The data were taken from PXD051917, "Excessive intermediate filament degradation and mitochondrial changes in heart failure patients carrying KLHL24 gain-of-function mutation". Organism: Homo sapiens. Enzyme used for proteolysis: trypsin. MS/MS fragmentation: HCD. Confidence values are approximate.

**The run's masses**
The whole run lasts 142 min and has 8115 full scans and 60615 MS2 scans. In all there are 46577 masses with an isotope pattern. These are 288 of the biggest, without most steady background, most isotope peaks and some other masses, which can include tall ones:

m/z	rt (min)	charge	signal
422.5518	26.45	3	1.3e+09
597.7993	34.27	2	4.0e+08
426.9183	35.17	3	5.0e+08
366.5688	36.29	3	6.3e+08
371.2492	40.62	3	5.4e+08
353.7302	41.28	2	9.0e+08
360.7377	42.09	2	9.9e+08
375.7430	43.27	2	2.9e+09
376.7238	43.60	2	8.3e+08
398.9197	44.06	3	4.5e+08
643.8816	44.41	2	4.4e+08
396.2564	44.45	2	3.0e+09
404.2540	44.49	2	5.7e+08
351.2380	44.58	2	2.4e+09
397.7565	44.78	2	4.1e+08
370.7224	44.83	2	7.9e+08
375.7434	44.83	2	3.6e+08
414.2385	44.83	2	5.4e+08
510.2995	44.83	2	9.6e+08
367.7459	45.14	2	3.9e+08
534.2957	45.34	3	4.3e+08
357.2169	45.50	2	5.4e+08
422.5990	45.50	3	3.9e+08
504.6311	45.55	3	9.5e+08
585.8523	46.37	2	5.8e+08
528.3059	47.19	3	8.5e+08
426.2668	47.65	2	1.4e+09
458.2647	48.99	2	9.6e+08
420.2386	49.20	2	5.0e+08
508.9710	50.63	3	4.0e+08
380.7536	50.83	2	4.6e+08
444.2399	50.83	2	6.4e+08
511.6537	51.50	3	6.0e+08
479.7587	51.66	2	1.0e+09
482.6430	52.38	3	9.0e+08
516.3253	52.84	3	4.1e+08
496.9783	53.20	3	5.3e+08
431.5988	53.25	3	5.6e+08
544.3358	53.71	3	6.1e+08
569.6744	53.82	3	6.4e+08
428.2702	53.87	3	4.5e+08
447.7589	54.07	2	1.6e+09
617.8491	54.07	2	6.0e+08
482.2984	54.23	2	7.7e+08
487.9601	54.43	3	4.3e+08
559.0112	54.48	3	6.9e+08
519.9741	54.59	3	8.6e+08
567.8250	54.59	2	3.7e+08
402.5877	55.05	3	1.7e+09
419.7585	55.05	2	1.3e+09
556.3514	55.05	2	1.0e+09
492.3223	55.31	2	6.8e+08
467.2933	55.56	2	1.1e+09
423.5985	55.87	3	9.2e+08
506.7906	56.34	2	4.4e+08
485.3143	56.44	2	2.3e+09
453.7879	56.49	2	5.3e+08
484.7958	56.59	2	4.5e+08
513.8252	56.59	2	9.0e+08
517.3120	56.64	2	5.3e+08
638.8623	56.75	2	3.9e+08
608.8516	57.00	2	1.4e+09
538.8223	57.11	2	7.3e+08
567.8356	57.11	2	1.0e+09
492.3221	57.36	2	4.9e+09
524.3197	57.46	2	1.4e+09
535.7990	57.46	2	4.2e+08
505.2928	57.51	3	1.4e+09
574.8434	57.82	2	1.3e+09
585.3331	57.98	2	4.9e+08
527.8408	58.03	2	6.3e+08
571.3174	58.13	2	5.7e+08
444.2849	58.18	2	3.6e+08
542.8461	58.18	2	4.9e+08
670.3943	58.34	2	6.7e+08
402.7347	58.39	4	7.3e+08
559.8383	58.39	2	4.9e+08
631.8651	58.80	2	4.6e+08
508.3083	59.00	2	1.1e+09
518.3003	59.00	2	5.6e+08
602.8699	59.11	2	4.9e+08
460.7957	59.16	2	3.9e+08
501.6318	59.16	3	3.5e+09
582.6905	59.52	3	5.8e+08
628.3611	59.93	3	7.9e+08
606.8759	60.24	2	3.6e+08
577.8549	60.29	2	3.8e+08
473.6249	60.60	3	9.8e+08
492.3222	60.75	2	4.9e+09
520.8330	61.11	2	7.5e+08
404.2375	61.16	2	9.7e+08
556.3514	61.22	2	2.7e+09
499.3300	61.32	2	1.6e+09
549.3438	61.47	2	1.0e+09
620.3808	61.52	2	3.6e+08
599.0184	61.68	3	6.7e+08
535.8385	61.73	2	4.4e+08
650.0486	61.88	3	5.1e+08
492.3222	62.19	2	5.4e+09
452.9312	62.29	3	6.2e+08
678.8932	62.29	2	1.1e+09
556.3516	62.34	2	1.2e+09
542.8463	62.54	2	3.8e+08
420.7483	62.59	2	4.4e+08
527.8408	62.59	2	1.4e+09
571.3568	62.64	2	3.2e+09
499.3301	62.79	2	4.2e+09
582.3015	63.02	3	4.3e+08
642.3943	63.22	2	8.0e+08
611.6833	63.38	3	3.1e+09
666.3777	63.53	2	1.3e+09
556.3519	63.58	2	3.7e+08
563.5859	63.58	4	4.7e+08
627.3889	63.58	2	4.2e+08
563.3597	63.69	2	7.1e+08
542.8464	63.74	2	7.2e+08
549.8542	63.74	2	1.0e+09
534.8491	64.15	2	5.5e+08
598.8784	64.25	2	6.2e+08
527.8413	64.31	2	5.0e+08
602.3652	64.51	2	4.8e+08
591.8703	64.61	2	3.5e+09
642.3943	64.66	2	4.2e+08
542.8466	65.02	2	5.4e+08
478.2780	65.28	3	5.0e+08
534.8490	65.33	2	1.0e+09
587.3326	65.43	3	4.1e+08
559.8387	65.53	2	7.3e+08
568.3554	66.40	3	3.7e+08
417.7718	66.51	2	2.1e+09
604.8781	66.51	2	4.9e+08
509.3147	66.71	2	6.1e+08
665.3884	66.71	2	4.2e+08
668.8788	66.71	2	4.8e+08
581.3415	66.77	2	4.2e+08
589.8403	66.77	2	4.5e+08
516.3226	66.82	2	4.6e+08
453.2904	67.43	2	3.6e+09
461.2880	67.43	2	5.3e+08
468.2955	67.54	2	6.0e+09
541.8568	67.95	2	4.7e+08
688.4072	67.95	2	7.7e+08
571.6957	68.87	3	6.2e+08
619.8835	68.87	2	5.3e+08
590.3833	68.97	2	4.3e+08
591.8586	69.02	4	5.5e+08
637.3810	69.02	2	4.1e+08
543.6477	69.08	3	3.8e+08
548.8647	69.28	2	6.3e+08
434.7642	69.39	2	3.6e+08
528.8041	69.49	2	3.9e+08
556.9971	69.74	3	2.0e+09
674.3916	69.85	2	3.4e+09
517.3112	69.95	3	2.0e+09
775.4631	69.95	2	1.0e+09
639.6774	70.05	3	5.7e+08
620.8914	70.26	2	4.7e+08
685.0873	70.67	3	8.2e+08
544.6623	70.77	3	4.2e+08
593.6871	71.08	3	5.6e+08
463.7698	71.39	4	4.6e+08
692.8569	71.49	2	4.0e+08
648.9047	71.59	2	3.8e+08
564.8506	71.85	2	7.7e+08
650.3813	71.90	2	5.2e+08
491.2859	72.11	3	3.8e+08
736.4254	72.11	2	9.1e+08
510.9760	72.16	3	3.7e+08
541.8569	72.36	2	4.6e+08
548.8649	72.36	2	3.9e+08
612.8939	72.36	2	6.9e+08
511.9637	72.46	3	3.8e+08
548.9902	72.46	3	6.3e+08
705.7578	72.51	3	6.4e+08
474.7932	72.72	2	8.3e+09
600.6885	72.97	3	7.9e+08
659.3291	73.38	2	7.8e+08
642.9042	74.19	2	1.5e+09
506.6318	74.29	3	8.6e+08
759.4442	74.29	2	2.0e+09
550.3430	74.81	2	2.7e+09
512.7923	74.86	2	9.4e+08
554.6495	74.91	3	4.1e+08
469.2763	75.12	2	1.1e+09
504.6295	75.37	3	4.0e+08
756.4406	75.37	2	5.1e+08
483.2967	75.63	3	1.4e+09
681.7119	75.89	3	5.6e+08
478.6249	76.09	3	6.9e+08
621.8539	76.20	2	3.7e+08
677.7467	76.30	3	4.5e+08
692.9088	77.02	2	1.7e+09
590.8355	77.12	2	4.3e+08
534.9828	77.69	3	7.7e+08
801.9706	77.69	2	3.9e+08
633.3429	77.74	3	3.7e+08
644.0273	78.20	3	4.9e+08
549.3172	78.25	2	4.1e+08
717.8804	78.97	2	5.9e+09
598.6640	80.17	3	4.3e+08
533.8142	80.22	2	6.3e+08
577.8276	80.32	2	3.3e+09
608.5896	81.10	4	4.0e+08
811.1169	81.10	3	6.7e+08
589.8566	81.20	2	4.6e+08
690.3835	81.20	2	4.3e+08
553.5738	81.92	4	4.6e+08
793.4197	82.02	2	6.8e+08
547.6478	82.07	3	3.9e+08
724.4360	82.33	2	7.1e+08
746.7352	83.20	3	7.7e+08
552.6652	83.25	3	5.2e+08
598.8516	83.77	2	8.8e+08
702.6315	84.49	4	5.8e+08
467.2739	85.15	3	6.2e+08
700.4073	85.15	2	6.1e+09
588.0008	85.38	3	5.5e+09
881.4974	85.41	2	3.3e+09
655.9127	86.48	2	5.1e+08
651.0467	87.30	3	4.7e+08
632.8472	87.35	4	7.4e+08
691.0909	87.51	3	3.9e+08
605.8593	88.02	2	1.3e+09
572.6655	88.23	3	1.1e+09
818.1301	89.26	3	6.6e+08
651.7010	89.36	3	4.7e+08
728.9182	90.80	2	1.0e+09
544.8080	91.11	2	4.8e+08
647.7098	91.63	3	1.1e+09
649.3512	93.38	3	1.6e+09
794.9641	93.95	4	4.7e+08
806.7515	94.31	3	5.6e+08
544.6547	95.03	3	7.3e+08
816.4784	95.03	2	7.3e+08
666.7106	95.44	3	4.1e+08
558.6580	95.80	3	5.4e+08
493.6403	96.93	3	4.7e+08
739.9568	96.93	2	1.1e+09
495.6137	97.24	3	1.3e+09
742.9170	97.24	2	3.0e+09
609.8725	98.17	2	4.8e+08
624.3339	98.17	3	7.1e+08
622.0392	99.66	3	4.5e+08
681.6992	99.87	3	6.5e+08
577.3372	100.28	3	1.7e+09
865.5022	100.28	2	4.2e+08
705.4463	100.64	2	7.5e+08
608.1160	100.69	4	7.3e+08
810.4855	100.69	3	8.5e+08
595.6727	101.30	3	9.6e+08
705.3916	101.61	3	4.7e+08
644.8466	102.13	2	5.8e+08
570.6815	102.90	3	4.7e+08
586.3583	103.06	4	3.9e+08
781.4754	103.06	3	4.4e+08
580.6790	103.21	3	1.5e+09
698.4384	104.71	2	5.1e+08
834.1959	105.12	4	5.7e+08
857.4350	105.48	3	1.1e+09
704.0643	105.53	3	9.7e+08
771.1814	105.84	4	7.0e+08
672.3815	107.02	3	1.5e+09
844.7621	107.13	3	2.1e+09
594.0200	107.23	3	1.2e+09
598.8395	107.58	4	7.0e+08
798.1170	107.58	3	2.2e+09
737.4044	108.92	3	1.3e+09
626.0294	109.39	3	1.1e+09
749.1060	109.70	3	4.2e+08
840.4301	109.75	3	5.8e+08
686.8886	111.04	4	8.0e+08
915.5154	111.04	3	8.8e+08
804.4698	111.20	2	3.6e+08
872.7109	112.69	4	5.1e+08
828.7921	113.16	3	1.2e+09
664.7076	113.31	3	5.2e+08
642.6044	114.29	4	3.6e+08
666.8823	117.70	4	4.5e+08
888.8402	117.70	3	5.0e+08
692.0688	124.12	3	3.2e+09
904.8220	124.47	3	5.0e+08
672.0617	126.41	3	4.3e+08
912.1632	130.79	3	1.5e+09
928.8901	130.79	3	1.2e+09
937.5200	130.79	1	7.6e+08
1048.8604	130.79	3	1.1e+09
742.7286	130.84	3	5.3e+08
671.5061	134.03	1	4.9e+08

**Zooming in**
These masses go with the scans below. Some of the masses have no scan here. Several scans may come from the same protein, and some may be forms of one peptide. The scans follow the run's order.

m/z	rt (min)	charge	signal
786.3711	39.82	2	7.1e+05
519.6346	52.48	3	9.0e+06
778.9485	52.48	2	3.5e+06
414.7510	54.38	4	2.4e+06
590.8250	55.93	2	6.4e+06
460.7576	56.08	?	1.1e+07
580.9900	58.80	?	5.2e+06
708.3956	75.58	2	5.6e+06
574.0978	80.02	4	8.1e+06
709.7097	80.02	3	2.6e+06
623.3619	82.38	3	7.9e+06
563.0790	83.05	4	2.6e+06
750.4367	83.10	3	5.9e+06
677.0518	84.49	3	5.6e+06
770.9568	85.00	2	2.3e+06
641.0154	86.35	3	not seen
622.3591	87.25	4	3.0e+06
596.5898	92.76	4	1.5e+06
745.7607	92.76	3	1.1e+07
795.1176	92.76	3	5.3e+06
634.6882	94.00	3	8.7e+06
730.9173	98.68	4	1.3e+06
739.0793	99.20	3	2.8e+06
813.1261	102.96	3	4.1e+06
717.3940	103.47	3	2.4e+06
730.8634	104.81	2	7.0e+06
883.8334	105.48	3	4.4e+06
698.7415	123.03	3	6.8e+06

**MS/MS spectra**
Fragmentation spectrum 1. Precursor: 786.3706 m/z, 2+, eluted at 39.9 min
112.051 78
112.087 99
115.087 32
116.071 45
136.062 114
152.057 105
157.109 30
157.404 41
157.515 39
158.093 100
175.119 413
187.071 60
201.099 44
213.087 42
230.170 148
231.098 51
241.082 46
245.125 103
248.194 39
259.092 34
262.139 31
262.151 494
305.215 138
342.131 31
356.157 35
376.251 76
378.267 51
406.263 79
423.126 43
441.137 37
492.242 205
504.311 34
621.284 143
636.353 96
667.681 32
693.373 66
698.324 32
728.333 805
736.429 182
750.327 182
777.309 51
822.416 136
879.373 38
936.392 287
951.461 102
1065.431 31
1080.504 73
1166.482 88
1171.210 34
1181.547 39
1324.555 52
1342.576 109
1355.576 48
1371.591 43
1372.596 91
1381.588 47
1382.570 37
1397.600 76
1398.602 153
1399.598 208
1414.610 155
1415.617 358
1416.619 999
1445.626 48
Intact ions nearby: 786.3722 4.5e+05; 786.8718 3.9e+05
Peptide candidates:
1. [+304.2071]-TTEGEEETESR (secure, 99%)
Annotated peaks:
mz,ion
112.087,immonium R-NH3
157.109,y1-H2O
158.093,y1-NH3
175.119,y1
245.125,y2-NH3
262.151,y2
305.215,intact tag
378.267,a1
406.263,b1
492.242,y4
621.284,y5
636.353,b3
693.373,b4
750.327,y6
822.416,b5
879.373,y7
936.392,y8
951.461,b6
1065.431,y9
1080.504,b7
1166.482,y10
1181.547,b8

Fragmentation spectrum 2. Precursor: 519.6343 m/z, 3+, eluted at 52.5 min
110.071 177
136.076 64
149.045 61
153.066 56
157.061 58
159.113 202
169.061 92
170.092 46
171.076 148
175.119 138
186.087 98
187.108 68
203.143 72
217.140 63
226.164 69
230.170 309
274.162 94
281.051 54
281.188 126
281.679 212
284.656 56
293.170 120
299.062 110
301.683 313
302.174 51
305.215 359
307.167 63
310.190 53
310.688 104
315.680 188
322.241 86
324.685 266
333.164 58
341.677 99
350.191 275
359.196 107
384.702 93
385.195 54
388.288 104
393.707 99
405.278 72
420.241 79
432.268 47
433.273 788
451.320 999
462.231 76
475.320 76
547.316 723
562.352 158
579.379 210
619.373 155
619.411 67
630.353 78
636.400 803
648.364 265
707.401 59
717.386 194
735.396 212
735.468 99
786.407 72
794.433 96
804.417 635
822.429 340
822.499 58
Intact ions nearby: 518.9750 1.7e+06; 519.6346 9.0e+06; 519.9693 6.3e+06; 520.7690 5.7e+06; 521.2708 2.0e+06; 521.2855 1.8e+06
Peptide candidates:
1. [+304.2071]-QNTSSVGQK[+304.2071] (secure, 99%)
Annotated peaks:
mz,ion
159.113,int. SV-CO
186.087,int. GQ
187.108,int. SV
226.164,y1++
281.679,y2-NH3++
305.215,intact tag
310.190,y3-NH3++
405.278,a1
433.273,b1
451.320,y1
547.316,b2
562.352,y2-NH3
579.379,y2
619.373,y3-NH3
630.353,b3-H2O
636.400,y3
648.364,b3
707.401,a4
717.386,b4-H2O
735.396,b4
735.468,y4
794.433,a5
804.417,b5-H2O
822.429,b5
822.499,y5

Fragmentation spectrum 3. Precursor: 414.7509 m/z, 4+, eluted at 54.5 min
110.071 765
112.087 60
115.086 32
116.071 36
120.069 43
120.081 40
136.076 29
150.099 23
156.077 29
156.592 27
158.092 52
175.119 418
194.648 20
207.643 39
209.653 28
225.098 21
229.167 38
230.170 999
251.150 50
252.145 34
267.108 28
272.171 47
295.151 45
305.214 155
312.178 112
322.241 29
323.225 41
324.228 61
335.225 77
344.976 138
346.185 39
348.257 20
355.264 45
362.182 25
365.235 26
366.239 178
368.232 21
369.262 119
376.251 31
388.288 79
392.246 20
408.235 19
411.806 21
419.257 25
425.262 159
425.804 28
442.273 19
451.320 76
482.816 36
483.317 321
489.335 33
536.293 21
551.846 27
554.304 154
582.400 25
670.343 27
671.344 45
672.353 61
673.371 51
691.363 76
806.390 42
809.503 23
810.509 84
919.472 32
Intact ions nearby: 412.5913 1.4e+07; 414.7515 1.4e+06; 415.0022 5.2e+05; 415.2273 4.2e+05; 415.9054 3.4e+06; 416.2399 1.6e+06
Peptide candidates:
1. [+304.2071]-K[+304.2071]IDHELHR (secure, 99%)
Annotated peaks:
mz,ion
110.071,immonium H
112.087,immonium R-NH3
156.592,y2++
158.092,y1-NH3
175.119,y1
251.150,int. LH
267.108,int. HE
295.151,y2-NH3
305.214,intact tag
312.178,y2
346.185,y5++
368.232,b4+++
369.262,b1++
408.235,y3-NH3
425.262,y3
425.804,b2++
483.317,b3++
536.293,y4-H2O
551.846,b4++
554.304,y4
691.363,y5
806.390,y6
919.472,y7

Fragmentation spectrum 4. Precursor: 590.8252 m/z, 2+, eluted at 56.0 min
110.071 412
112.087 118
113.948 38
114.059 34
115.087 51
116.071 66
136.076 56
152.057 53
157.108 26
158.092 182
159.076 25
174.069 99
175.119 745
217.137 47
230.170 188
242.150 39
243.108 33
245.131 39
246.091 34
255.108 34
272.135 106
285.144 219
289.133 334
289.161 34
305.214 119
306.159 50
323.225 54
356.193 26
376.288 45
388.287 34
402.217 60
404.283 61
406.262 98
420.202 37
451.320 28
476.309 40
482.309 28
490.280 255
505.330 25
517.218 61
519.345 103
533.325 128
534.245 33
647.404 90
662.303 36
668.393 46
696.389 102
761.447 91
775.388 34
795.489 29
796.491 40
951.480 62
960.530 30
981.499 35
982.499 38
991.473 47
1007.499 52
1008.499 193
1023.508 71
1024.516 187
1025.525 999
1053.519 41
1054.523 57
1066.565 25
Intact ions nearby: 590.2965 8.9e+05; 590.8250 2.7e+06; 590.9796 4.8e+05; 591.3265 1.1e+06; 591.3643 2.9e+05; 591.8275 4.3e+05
Peptide candidates:
1. [+304.2071]-TLQNMNR (secure, 99%)
Annotated peaks:
mz,ion
112.087,immonium R-NH3
157.108,y1-H2O
158.092,y1-NH3
175.119,y1
272.135,y2-NH3
289.161,y2
305.214,intact tag
356.193,int. LQN
406.262,b1
420.202,y3
517.218,y4-NH3
519.345,b2
534.245,y4
647.404,b3
662.303,y5
761.447,b4
775.388,y6

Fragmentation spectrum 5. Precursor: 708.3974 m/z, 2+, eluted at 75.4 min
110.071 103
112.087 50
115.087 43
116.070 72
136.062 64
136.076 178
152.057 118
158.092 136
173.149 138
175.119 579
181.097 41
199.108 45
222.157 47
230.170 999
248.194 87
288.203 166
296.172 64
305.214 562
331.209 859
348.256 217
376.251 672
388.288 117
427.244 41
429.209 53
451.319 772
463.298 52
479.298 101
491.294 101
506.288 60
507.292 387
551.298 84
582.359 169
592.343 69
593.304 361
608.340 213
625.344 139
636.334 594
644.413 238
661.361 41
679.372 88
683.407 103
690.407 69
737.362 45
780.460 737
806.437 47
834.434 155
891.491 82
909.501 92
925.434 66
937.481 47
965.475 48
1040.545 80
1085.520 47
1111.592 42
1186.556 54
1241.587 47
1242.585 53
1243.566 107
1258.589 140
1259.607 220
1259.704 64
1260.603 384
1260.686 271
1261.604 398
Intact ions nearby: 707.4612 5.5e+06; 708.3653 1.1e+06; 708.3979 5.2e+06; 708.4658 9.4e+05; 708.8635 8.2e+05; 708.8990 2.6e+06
Peptide candidates:
1. [+304.2071]-AMEPTMK[+304.2071] (secure, 99%)
Annotated peaks:
mz,ion
305.214,intact tag
348.256,a1
376.251,b1
451.319,y1
479.298,a2
507.292,b2
582.359,y2
608.340,a3
636.334,b3
683.407,y3
780.460,y4
806.437,a5
834.434,b5
891.491,y5-H2O
909.501,y5
937.481,a6
965.475,b6
1040.545,y6

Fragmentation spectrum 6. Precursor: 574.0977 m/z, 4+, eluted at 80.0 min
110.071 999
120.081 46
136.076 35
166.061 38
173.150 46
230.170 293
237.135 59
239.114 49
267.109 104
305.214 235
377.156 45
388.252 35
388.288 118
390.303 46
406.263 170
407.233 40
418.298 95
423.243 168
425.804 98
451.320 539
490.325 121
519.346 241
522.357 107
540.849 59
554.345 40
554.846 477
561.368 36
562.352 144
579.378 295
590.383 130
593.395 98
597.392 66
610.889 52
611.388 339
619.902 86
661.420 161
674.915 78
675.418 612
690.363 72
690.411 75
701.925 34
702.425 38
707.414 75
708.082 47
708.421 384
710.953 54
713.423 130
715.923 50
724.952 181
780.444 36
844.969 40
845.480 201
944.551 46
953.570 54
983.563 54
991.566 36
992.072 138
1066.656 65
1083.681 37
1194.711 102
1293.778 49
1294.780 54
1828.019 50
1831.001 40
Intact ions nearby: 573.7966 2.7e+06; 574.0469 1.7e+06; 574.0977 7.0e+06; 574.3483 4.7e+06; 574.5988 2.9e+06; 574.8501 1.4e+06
Peptide candidates:
1. [+304.2071]-LK[+304.2071]EELQVHEQK[+304.2071] (secure, 99%)
Annotated peaks:
mz,ion
110.071,immonium H
237.135,int. VH
239.114,int. HE-CO
267.109,int. HE
305.214,intact tag
390.303,a1
418.298,b1
423.243,y4++
425.804,b2++
451.320,y1
490.325,b3++
554.846,b4++
561.368,y2-H2O
562.352,y2-NH3
579.378,y2
611.388,b5++
675.418,b6++
690.411,y3-H2O
708.421,y3
724.952,b7++
845.480,y4
944.551,y5

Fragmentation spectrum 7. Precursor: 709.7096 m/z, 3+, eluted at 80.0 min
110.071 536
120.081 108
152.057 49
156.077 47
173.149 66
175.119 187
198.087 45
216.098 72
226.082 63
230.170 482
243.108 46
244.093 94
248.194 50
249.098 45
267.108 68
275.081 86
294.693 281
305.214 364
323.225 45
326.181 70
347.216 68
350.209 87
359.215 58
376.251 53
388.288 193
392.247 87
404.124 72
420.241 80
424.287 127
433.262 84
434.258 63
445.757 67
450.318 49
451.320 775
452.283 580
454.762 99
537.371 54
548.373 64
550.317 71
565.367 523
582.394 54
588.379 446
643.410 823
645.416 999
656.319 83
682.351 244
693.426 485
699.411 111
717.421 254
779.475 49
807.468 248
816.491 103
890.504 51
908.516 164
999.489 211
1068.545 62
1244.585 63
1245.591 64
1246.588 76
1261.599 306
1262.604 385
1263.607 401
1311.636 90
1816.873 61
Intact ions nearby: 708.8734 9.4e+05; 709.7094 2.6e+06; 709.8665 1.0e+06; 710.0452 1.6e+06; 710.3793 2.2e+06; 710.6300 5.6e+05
Peptide candidates:
1. [+304.2071]-FIQNTC[+57.0215]NEVEHK[+304.2071] (secure, 99%)
Annotated peaks:
mz,ion
110.071,immonium H
120.081,immonium F
198.087,int. NT-H2O
216.098,int. NT
226.082,int. NE-H2O
243.108,int. QN
244.093,int. NE
249.098,int. EH-H2O
267.108,int. EH
275.081,int. C[+57.0215]N
294.693,y2++
305.214,intact tag
350.209,y3-H2O++
359.215,y3++
404.124,int. C[+57.0215]NE
424.287,a1
451.320,y1
452.283,b1
537.371,a2
565.367,b2
588.379,y2
693.426,b3
699.411,y3-H2O
717.421,y3
779.475,a4
807.468,b4
816.491,y4
890.504,b5-H2O
908.516,b5
1068.545,b6
1311.636,b8

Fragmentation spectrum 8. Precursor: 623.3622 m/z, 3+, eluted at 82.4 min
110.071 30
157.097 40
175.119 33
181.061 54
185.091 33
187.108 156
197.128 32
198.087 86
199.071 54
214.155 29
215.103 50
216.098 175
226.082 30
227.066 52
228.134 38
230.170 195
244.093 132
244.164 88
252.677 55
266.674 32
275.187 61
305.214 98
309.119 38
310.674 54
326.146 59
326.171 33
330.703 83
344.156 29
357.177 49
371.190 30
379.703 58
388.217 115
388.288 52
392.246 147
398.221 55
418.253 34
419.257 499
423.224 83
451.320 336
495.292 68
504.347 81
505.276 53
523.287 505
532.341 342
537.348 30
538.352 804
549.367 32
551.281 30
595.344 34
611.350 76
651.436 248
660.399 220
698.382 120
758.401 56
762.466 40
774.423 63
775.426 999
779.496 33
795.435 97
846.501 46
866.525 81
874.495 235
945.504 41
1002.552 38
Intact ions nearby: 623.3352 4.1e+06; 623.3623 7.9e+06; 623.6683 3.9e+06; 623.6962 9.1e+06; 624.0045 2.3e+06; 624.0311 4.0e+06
Peptide candidates:
1. [+304.2071]-NIQDVQSQISK[+304.2071] (secure, 99%)
Annotated peaks:
mz,ion
187.108,int. DV-CO
198.087,int. QS-H2O
215.103,int. DV
216.098,int. QS
228.134,int. VQ
244.093,int. QD
305.214,intact tag
326.146,int. QSQ-H2O
344.156,int. QSQ
357.177,int. IQD
419.257,b1
451.320,y1
504.347,a2
532.341,b2
538.352,y2
651.436,y3
660.399,b3
758.401,b4-NH3
762.466,y4-NH3
775.426,b4
779.496,y4
846.501,a5
866.525,y5
874.495,b5
1002.552,b6

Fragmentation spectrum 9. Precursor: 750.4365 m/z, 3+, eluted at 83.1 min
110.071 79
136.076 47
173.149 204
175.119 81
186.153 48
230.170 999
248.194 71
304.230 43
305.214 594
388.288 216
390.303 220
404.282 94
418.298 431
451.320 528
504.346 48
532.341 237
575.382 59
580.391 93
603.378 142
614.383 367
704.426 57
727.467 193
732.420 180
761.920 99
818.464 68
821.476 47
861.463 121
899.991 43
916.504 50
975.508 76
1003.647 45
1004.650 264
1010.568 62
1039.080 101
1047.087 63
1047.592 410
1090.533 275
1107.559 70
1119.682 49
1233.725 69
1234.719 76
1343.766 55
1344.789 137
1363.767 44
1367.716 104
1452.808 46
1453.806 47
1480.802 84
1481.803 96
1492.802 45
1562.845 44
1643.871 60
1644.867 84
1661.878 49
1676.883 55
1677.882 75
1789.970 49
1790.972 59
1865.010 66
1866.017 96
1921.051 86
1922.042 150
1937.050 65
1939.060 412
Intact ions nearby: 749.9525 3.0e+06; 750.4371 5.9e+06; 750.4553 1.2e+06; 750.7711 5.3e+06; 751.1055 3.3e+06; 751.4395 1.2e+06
Peptide candidates:
1. [+304.2071]-LNAEENDK[+304.2071]LYK[+304.2071] (secure, 99%)
Annotated peaks:
mz,ion
136.076,immonium Y
305.214,intact tag
390.303,a1
418.298,b1
451.320,y1
504.346,a2
532.341,b2
575.382,a3
580.391,y4++
603.378,b3
614.383,y2
704.426,a4
727.467,y3
732.420,b4
761.920,b8++
818.464,b9++
861.463,b5
899.991,b10++
916.504,y10++
975.508,b6
1090.533,b7

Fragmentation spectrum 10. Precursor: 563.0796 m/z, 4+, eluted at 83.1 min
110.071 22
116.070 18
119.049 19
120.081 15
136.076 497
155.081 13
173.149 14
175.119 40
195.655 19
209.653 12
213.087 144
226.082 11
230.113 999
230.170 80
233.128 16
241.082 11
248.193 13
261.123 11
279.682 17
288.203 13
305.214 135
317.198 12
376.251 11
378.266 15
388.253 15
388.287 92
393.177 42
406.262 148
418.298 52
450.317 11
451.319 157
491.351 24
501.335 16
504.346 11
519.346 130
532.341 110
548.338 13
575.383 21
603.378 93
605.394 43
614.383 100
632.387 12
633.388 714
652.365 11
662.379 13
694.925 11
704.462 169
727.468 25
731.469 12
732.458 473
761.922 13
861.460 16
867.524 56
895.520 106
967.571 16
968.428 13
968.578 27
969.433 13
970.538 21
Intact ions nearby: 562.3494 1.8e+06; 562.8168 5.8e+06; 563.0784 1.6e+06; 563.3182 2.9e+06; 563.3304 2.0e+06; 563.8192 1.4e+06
The same neutral mass as scan 9, in a different charge state and at about the same time. Shared peaks include that scan's b1, b2, b3, b5, b8++, y1, y2 and y3.
Peptide candidates:
1. [+304.2071]-LNAEENDK[+304.2071]LYK[+304.2071] (secure, 99%)
Annotated peaks:
mz,ion
136.076,immonium Y
305.214,intact tag
418.298,b1
451.319,y1
504.346,a2
532.341,b2
575.383,a3
603.378,b3
614.383,y2
662.379,int. NDK[+304.2071]
694.925,y6++
727.468,y3
761.922,b8++
861.460,b5

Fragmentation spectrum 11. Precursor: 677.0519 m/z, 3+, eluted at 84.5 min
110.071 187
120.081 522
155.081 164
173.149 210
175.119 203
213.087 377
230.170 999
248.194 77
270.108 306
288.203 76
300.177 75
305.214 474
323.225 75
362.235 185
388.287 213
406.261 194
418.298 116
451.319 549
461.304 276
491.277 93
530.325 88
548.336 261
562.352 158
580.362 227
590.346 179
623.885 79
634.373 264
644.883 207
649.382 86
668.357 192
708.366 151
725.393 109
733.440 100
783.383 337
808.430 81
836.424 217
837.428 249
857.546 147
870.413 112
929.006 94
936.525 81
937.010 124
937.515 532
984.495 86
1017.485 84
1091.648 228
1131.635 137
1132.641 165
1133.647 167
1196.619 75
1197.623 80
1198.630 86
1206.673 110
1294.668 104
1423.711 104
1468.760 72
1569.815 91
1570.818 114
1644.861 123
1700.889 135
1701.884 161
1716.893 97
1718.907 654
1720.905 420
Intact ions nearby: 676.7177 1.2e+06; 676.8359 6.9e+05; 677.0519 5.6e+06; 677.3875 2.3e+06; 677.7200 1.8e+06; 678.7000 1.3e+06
Peptide candidates:
1. [+304.2071]-TFDDSFK[+304.2071]EK[+304.2071] (secure, 99%)
Annotated peaks:
mz,ion
120.081,immonium F
305.214,intact tag
406.261,b1
451.319,y1
562.352,y2-H2O
580.362,y2
623.885,y5++
668.357,b3
725.393,b7++
783.383,b4
870.413,b5
1017.485,b6

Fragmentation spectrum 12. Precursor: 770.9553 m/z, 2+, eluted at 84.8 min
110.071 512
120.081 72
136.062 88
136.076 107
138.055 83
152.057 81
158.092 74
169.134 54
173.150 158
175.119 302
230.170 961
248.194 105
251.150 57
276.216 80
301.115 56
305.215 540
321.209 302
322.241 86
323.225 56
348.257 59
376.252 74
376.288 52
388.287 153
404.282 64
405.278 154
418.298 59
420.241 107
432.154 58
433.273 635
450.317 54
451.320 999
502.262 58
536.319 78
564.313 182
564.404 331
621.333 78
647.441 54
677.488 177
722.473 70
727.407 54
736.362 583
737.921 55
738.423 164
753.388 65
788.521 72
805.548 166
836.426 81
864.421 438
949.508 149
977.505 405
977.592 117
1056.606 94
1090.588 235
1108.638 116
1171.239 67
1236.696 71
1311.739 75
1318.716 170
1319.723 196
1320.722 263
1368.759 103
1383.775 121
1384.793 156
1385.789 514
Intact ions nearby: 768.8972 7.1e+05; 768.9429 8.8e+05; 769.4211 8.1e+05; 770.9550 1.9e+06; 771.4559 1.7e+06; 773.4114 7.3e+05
Peptide candidates:
1. [+304.2071]-QMGDQLIK[+304.2071] (secure, 99%)
Annotated peaks:
mz,ion
301.115,int. GDQ
305.215,intact tag
405.278,a1
432.154,int. MGDQ
433.273,b1
451.320,y1
536.319,a2
564.313,b2
564.404,y2
621.333,b3
677.488,y3
736.362,b4
788.521,y4-NH3
805.548,y4
836.426,a5
864.421,b5
949.508,a6
977.505,b6
977.592,y6
1090.588,b7
1108.638,y7

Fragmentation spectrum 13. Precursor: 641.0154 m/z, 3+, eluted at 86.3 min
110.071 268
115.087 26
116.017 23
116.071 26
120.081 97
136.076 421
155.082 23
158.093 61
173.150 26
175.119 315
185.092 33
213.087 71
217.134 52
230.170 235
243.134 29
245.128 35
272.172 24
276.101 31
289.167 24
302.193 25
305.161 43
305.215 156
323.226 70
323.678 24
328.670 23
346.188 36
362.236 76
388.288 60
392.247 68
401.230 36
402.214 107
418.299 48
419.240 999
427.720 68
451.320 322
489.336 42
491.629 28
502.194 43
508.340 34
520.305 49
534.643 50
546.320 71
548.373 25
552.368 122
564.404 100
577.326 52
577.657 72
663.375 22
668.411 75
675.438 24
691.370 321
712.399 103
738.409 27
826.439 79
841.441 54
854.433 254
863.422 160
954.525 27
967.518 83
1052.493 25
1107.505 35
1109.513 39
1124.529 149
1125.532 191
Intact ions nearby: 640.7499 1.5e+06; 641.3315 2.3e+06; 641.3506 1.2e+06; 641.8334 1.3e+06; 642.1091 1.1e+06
Peptide candidates:
1. [+304.2071]-SQGNYLLEC[+57.0215]TK[+304.2071] (secure, 99%)
Annotated peaks:
mz,ion
136.076,immonium Y
305.215,intact tag
392.247,b1
451.320,y1
520.305,b2
552.368,y2
577.326,b3
663.375,a4
691.370,b4
712.399,y3
826.439,a5
841.441,y4
854.433,b5
954.525,y5
967.518,b6

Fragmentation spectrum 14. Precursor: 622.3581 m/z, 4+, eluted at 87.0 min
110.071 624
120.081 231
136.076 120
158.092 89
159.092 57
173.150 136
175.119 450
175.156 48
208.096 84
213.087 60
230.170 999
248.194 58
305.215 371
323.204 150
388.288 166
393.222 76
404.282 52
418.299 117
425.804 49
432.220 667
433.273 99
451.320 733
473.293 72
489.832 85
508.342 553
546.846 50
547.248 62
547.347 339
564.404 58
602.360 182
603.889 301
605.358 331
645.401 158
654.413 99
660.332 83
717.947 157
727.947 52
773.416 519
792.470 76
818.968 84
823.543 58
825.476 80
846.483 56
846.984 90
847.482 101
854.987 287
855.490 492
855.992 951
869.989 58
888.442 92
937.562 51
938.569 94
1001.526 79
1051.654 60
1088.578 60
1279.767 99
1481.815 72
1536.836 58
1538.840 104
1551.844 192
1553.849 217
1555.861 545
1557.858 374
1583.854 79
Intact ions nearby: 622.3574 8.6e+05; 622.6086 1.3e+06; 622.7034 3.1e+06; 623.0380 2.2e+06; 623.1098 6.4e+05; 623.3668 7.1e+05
Peptide candidates:
1. [+304.2071]-IK[+304.2071]QLDTFEEEHGK[+304.2071] (secure, 99%)
Annotated peaks:
mz,ion
110.071,immonium H
120.081,immonium F
305.215,intact tag
323.204,y3++
418.299,b1
425.804,b2++
451.320,y1
489.832,b3++
508.342,y2
603.889,b5++
645.401,y3
654.413,b6++
727.947,b7++
792.470,b8++

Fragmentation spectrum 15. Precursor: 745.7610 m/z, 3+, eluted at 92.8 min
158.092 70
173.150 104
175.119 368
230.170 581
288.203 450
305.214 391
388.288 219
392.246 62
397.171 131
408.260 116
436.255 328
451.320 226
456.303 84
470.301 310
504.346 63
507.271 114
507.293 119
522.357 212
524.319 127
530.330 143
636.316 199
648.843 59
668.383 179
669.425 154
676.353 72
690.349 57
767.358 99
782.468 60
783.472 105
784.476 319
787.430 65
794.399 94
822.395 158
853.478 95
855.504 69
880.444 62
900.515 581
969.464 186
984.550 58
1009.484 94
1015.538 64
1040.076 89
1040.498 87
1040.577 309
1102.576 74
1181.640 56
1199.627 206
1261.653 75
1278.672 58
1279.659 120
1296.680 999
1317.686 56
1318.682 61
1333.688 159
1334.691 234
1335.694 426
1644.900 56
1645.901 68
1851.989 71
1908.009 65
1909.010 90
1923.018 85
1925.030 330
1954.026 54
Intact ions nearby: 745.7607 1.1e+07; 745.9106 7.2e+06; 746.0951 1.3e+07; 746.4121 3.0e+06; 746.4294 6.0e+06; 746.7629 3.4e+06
Peptide candidates:
1. [+304.2071]-MAK[+304.2071]PPSDIQEIELR (secure, 99%)
Annotated peaks:
mz,ion
158.092,y1-NH3
175.119,y1
288.203,y2
305.214,intact tag
397.171,int. PPSD
408.260,a1
436.255,b1
470.301,b3++
504.346,int. AK[+304.2071]
507.293,b2
530.330,y4
648.843,y11++
668.383,b7++
787.430,y6
853.478,b10++
900.515,y7
1015.538,y8
1102.576,y9
1199.627,y10
1278.672,y11-H2O
1279.659,y11-NH3
1296.680,y11
Apparently also in the isolation window: [+304.2071]-SDEWFAK[+304.2071] (2+, m/z 745.91): y1 451.320, b2 507.271, y2 522.357, b3 636.316, y3 669.425, b4 822.395, y4 855.504, b5 969.464, y5 984.550, b6 1040.498

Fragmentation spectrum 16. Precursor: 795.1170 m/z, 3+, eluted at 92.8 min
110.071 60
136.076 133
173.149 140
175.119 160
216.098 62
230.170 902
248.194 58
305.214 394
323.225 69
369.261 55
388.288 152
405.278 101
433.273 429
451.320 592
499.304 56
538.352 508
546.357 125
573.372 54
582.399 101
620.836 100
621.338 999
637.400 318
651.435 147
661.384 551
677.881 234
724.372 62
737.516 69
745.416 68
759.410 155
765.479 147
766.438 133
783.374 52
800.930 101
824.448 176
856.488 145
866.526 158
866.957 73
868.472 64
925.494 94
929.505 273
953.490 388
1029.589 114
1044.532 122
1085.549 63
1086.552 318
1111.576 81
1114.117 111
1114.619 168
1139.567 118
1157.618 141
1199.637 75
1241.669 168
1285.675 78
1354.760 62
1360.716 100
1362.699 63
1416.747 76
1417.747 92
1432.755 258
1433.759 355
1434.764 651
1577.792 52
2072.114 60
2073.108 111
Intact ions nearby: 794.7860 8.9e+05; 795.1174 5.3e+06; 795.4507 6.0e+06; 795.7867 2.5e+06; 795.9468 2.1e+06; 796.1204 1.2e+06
Peptide candidates:
1. [+304.2071]-K[+304.2071]MEEDIYTNLSK[+304.2071] (secure, 99%)
Annotated peaks:
mz,ion
136.076,immonium Y
305.214,intact tag
369.261,b1++
451.320,y1
499.304,b3++
538.352,y2
620.836,y8-NH3++
621.338,b5++
651.435,y3
677.881,b6++
737.516,b1
759.410,b7++
765.479,y4
800.930,b8-H2O++
866.526,y5
866.957,b9++
1029.589,y6
1241.669,b5
1354.760,b6

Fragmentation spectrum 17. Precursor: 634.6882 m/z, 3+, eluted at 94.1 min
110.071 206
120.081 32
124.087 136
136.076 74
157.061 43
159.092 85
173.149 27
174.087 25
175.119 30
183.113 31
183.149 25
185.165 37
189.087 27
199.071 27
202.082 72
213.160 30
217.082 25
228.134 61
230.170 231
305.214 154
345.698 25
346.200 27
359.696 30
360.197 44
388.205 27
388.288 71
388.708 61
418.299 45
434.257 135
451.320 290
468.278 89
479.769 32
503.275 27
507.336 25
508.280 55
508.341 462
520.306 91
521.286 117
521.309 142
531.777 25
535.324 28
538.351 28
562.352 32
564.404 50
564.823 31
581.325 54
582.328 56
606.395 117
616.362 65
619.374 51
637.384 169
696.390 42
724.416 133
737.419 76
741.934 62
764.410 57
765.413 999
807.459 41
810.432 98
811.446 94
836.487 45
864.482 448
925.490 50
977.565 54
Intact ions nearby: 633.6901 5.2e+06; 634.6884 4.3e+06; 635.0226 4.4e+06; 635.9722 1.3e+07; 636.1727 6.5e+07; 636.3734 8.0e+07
Peptide candidates:
1. [+304.2071]-ESLMVLNSSEGK[+304.2071] (secure, 99%)
Annotated peaks:
mz,ion
174.087,int. NS-CO
185.165,int. VL-CO
189.087,int. SE-CO
199.071,int. SE-H2O
202.082,int. NS
213.160,int. VL
217.082,int. SE
228.134,int. LN
305.214,intact tag
434.257,b1
451.320,y1
503.275,b2-H2O
508.341,y2
521.286,b2
616.362,b3-H2O
619.374,y3-H2O
637.384,y3
724.416,y4
737.419,a4
765.413,b4
811.446,y5
836.487,a5
864.482,b5
925.490,y6
977.565,b6

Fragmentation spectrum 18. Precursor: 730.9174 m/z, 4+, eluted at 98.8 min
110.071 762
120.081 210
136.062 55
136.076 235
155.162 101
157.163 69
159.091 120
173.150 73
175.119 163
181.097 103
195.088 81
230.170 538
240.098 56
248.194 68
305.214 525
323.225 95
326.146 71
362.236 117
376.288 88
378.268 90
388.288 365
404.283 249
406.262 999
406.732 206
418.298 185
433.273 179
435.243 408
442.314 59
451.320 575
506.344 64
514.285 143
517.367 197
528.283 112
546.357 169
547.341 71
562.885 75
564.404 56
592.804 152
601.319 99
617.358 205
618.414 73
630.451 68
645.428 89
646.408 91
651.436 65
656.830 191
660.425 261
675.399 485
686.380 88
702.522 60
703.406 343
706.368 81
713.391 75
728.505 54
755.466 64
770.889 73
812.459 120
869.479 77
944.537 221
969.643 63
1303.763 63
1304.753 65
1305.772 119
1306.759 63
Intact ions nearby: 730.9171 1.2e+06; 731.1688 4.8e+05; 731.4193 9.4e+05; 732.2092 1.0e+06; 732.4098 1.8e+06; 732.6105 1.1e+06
Peptide candidates:
1. [+304.2071]-QLEHGWEQVEQQIQK[+304.2071]K[+304.2071] (secure, 99%)
Annotated peaks:
mz,ion
110.071,immonium H
159.091,immonium W
305.214,intact tag
406.732,b4++
433.273,b1
435.243,b5++
442.314,y2++
451.320,y1
506.344,y3++
528.283,b6++
546.357,b2
562.885,y4++
592.804,b7++
656.830,b8++
675.399,b3
706.368,b9++
755.466,y7++
770.889,b10++
812.459,b4
869.479,b5

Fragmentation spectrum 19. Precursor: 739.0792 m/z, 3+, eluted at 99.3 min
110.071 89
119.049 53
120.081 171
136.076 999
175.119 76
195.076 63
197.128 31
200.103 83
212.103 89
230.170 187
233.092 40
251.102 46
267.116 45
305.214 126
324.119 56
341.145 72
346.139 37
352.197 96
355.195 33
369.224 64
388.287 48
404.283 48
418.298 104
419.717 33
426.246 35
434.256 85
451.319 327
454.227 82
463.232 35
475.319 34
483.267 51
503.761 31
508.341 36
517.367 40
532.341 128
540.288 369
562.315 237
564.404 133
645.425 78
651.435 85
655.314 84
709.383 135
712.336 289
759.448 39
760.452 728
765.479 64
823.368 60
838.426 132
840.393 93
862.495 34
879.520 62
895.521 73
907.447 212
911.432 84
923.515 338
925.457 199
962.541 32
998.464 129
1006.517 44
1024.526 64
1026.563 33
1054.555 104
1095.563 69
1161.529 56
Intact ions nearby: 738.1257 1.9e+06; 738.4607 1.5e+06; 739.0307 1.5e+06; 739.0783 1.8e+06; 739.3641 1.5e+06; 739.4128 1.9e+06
Peptide candidates:
1. [+304.2071]-EQFESVAQLNNSLK[+304.2071] (secure, 99%)
Annotated peaks:
mz,ion
120.081,immonium F
305.214,intact tag
434.256,b1
451.319,y1
562.315,b2
564.404,y2
651.435,y3
709.383,b3
765.479,y4
838.426,b4
862.495,y5-NH3
879.520,y5
907.447,b5-H2O
925.457,b5
1006.517,b6-H2O
1024.526,b6
1095.563,b7

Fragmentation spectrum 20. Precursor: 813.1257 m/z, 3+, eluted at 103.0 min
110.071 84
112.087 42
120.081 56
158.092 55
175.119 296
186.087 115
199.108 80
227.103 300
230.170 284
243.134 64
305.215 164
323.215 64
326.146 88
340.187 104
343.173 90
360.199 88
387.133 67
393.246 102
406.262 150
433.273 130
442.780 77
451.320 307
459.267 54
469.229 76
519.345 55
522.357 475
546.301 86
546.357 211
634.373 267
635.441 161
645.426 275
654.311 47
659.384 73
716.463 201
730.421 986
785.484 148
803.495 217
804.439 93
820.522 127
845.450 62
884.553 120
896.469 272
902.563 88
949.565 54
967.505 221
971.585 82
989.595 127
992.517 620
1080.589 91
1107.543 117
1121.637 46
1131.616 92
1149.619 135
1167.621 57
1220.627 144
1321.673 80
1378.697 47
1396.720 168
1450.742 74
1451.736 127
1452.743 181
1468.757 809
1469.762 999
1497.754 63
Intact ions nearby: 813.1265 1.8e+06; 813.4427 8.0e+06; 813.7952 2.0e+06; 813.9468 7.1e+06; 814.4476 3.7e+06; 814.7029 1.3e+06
Peptide candidates:
1. [+304.2071]-QLVASVSC[+57.0215]PELEGQIAK[+304.2071] (secure, 99%)
Annotated peaks:
mz,ion
305.215,intact tag
340.187,int. PEL
387.133,int. C[+57.0215]PE
433.273,b1
451.320,y1
469.229,int. PELE
522.357,y2
546.357,b2
635.441,y3
645.426,b3
654.311,int. PELEGQ
716.463,b4
785.484,b5-H2O
803.495,b5
820.522,y5
884.553,b6-H2O
902.563,b6
949.565,y6
971.585,b7-H2O
989.595,b7
1121.637,a8
1131.616,b8-H2O
1149.619,b8
Apparently also in the isolation window: [+304.2071]-TLDFDALSVGQR (2+, m/z 813.45): y1 175.119, y3 360.199, y4 459.267, b2 519.345, y5 546.301, b3 634.373, y6 659.384, y7 730.421, y8 845.450, b5 896.469, b6 967.505, y9 992.517, b7 1080.589, y10 1107.543, b8 1167.621, y11 1220.627

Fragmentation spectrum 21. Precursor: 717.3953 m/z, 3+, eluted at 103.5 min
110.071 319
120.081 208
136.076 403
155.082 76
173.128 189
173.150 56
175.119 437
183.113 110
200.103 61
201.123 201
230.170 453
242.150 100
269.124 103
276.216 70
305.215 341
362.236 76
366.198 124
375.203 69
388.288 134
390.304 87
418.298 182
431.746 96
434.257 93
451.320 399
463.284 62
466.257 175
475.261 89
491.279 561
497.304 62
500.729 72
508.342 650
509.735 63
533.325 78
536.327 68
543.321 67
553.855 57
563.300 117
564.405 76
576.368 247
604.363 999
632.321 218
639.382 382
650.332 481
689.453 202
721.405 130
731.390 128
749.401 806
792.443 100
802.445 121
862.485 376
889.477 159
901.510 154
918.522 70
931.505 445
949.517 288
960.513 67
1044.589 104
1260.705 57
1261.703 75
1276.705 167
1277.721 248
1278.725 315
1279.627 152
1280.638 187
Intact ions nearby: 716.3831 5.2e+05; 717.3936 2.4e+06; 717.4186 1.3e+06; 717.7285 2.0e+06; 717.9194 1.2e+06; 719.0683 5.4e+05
Peptide candidates:
1. [+304.2071]-EESVISLQASYMGK[+304.2071] (secure, 99%)
Annotated peaks:
mz,ion
136.076,immonium Y
173.128,int. IS-CO
183.113,int. IS-H2O
200.103,int. QA
201.123,int. IS
242.150,int. LQ
305.215,intact tag
434.257,b1
451.320,y1
508.342,y2
563.300,b2
632.321,b3-H2O
639.382,y3
650.332,b3
721.405,a4
731.390,b4-H2O
749.401,b4
802.445,y4
862.485,b5
889.477,y5
931.505,b6-H2O
949.517,b6
960.513,y6
1044.589,b7-H2O
1261.703,b9

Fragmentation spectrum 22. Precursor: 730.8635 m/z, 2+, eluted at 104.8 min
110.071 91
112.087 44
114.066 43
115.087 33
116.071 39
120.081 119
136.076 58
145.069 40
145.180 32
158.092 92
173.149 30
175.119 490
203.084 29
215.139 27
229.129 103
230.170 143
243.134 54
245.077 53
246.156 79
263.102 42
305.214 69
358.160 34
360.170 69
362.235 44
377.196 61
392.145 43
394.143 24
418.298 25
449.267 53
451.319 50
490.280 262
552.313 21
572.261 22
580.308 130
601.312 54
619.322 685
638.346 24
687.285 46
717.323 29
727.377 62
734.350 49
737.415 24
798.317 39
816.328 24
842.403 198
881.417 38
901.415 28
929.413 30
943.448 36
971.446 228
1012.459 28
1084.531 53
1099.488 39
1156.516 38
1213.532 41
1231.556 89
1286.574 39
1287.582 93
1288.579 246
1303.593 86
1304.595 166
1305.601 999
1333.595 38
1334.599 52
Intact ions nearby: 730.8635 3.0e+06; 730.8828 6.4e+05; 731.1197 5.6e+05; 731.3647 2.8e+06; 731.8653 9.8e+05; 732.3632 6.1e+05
Peptide candidates:
1. [+304.2071]-GSMFDELMAR (secure, 99%)
Annotated peaks:
mz,ion
112.087,immonium R-NH3
120.081,immonium F
158.092,y1-NH3
175.119,y1
203.084,int. MA
215.139,int. EL-CO
229.129,y2-NH3
243.134,int. EL
245.077,int. DE
246.156,y2
263.102,int. FD
305.214,intact tag
358.160,int. DEL
360.170,y3-NH3
362.235,b1
377.196,y3
392.145,int. FDE
394.143,int. MFD
449.267,b2
490.280,y4
552.313,a3
580.308,b3
601.312,y5-H2O
619.322,y5
717.323,y6-NH3
727.377,b4
734.350,y6
842.403,b5
881.417,y7
943.448,a6
971.446,b6
1012.459,y8
1084.531,b7
1099.488,y9

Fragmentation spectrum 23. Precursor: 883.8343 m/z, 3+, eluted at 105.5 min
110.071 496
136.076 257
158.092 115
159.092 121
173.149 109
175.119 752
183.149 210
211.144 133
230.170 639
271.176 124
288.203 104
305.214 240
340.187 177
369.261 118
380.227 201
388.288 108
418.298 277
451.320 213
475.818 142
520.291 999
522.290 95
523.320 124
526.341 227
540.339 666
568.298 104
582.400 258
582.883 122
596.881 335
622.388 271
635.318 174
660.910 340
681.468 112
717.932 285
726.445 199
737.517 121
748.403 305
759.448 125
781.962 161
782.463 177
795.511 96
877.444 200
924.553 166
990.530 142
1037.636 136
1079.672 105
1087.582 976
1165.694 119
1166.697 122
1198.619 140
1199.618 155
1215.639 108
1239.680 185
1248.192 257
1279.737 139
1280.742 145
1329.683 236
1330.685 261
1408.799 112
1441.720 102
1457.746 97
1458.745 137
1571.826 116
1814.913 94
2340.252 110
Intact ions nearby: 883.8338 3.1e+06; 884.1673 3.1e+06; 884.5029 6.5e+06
Peptide candidates:
1. [+304.2071]-K[+304.2071]VNELQNQPLELDTMLR (secure, 99%)
Annotated peaks:
mz,ion
158.092,y1-NH3
175.119,y1
183.149,int. PL-CO
211.144,int. PL
271.176,y2-NH3
288.203,y2
305.214,intact tag
340.187,int. PLE
369.261,b1++
475.818,b3++
520.291,y4
540.339,b4++
568.298,int. PLELD
596.881,b5++
635.318,y5
660.910,b6++
717.932,b7++
737.517,b1
748.403,y6
781.962,b8++
782.463,b8++ M+1
877.444,y7
990.530,y8
1079.672,b4
1087.582,y9
1198.619,y10-NH3
1199.618,y10-NH3 M+1
1215.639,y10
1329.683,y11
1330.685,y11 M+1
1457.746,y12
1458.745,y12 M+1

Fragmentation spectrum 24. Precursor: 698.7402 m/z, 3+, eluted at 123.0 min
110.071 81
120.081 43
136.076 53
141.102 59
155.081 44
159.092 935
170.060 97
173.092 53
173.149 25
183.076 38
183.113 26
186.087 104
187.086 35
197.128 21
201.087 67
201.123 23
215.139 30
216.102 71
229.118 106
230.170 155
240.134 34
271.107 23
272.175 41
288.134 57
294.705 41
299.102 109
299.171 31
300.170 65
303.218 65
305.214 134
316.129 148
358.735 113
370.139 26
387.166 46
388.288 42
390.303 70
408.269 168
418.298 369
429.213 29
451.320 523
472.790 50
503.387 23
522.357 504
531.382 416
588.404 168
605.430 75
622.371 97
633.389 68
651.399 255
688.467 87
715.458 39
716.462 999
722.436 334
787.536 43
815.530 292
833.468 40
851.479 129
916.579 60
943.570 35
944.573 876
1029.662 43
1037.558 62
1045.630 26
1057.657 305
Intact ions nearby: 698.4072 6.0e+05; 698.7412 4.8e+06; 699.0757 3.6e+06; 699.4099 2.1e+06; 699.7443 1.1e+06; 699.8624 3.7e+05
Peptide candidates:
1. [+304.2071]-LIGQVEIWEAEAK[+304.2071] (secure, 99%)
Annotated peaks:
mz,ion
159.092,immonium W
173.092,int. EA-CO
183.076,int. EA-H2O
186.087,int. GQ
201.087,int. EA
201.123,int. VE-CO
229.118,int. VE
272.175,int. IW-CO
288.134,int. WE-CO
299.171,int. IGQ
300.170,int. IW
305.214,intact tag
316.129,int. WE
387.166,int. WEA
390.303,a1
418.298,b1
429.213,int. EIW
451.320,y1
503.387,a2
522.357,y2
531.382,b2
588.404,b3
633.389,y3-H2O
651.399,y3
688.467,a4
716.462,b4
722.436,y4
787.536,a5
815.530,b5
833.468,y5-H2O
851.479,y5
916.579,a6
944.573,b6
1029.662,a7
1037.558,y6
1057.657,b7

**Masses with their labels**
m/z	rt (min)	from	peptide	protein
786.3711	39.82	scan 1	[+304.2071]-TTEGEEETESR	SYNE2
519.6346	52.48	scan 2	[+304.2071]-QNTSSVGQK[+304.2071]	SYNE2
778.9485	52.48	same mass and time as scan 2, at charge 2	[+304.2071]-QNTSSVGQK[+304.2071]	SYNE2
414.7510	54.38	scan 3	[+304.2071]-K[+304.2071]IDHELHR	SYNE2
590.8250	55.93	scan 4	[+304.2071]-TLQNMNR	SYNE2
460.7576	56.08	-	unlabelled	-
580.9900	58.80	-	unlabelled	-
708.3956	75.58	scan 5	[+304.2071]-AMEPTMK[+304.2071]	SYNE2
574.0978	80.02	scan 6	[+304.2071]-LK[+304.2071]EELQVHEQK[+304.2071]	SYNE2
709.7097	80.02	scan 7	[+304.2071]-FIQNTC[+57.0215]NEVEHK[+304.2071]	SYNE2
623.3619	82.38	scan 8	[+304.2071]-NIQDVQSQISK[+304.2071]	SYNE2
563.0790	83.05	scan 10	[+304.2071]-LNAEENDK[+304.2071]LYK[+304.2071]	SYNE2
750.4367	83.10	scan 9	[+304.2071]-LNAEENDK[+304.2071]LYK[+304.2071]	SYNE2
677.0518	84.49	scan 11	[+304.2071]-TFDDSFK[+304.2071]EK[+304.2071]	SYNE2
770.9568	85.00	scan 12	[+304.2071]-QMGDQLIK[+304.2071]	SYNE2
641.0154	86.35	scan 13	[+304.2071]-SQGNYLLEC[+57.0215]TK[+304.2071]	SYNE2
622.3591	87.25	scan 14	[+304.2071]-IK[+304.2071]QLDTFEEEHGK[+304.2071]	SYNE2
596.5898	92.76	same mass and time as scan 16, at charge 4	[+304.2071]-K[+304.2071]MEEDIYTNLSK[+304.2071]	SYNE2
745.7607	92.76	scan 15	[+304.2071]-MAK[+304.2071]PPSDIQEIELR	SYNE2
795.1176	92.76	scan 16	[+304.2071]-K[+304.2071]MEEDIYTNLSK[+304.2071]	SYNE2
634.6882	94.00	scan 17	[+304.2071]-ESLMVLNSSEGK[+304.2071]	SYNE2
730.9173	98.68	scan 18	[+304.2071]-QLEHGWEQVEQQIQK[+304.2071]K[+304.2071]	SYNE2
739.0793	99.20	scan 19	[+304.2071]-EQFESVAQLNNSLK[+304.2071]	SYNE2
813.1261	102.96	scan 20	[+304.2071]-QLVASVSC[+57.0215]PELEGQIAK[+304.2071]	SYNE2
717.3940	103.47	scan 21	[+304.2071]-EESVISLQASYMGK[+304.2071]	SYNE2
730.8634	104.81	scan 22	[+304.2071]-GSMFDELMAR	SYNE2
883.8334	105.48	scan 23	[+304.2071]-K[+304.2071]VNELQNQPLELDTMLR	SYNE2
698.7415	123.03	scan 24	[+304.2071]-LIGQVEIWEAEAK[+304.2071]	SYNE2

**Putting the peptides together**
- Scans 1, 2, 3, 4, 5, 6, 7, 8, 9, 10, 11, 12, 13, 14, 15, 16, 17, 18, 19, 20, 21, 22, 23 and 24: 23 peptides of Nesprin-2 (SYNE2, Q8WXH0). These scans cover residues 742-754, 777-786, 1082-1088, 1442-1452, 1554-1567, 1682-1692, 1988-2001, 2062-2073, 2204-2214, 2318-2326, 2435-2451, 2602-2617, 2930-2941, 3035-3047, 3110-3118, 3125-3135, 3366-3377, 4904-4920, 4931-4938, 5567-5573, 5975-5982, 6579-6592 and 6807-6817 of its 6885 residues.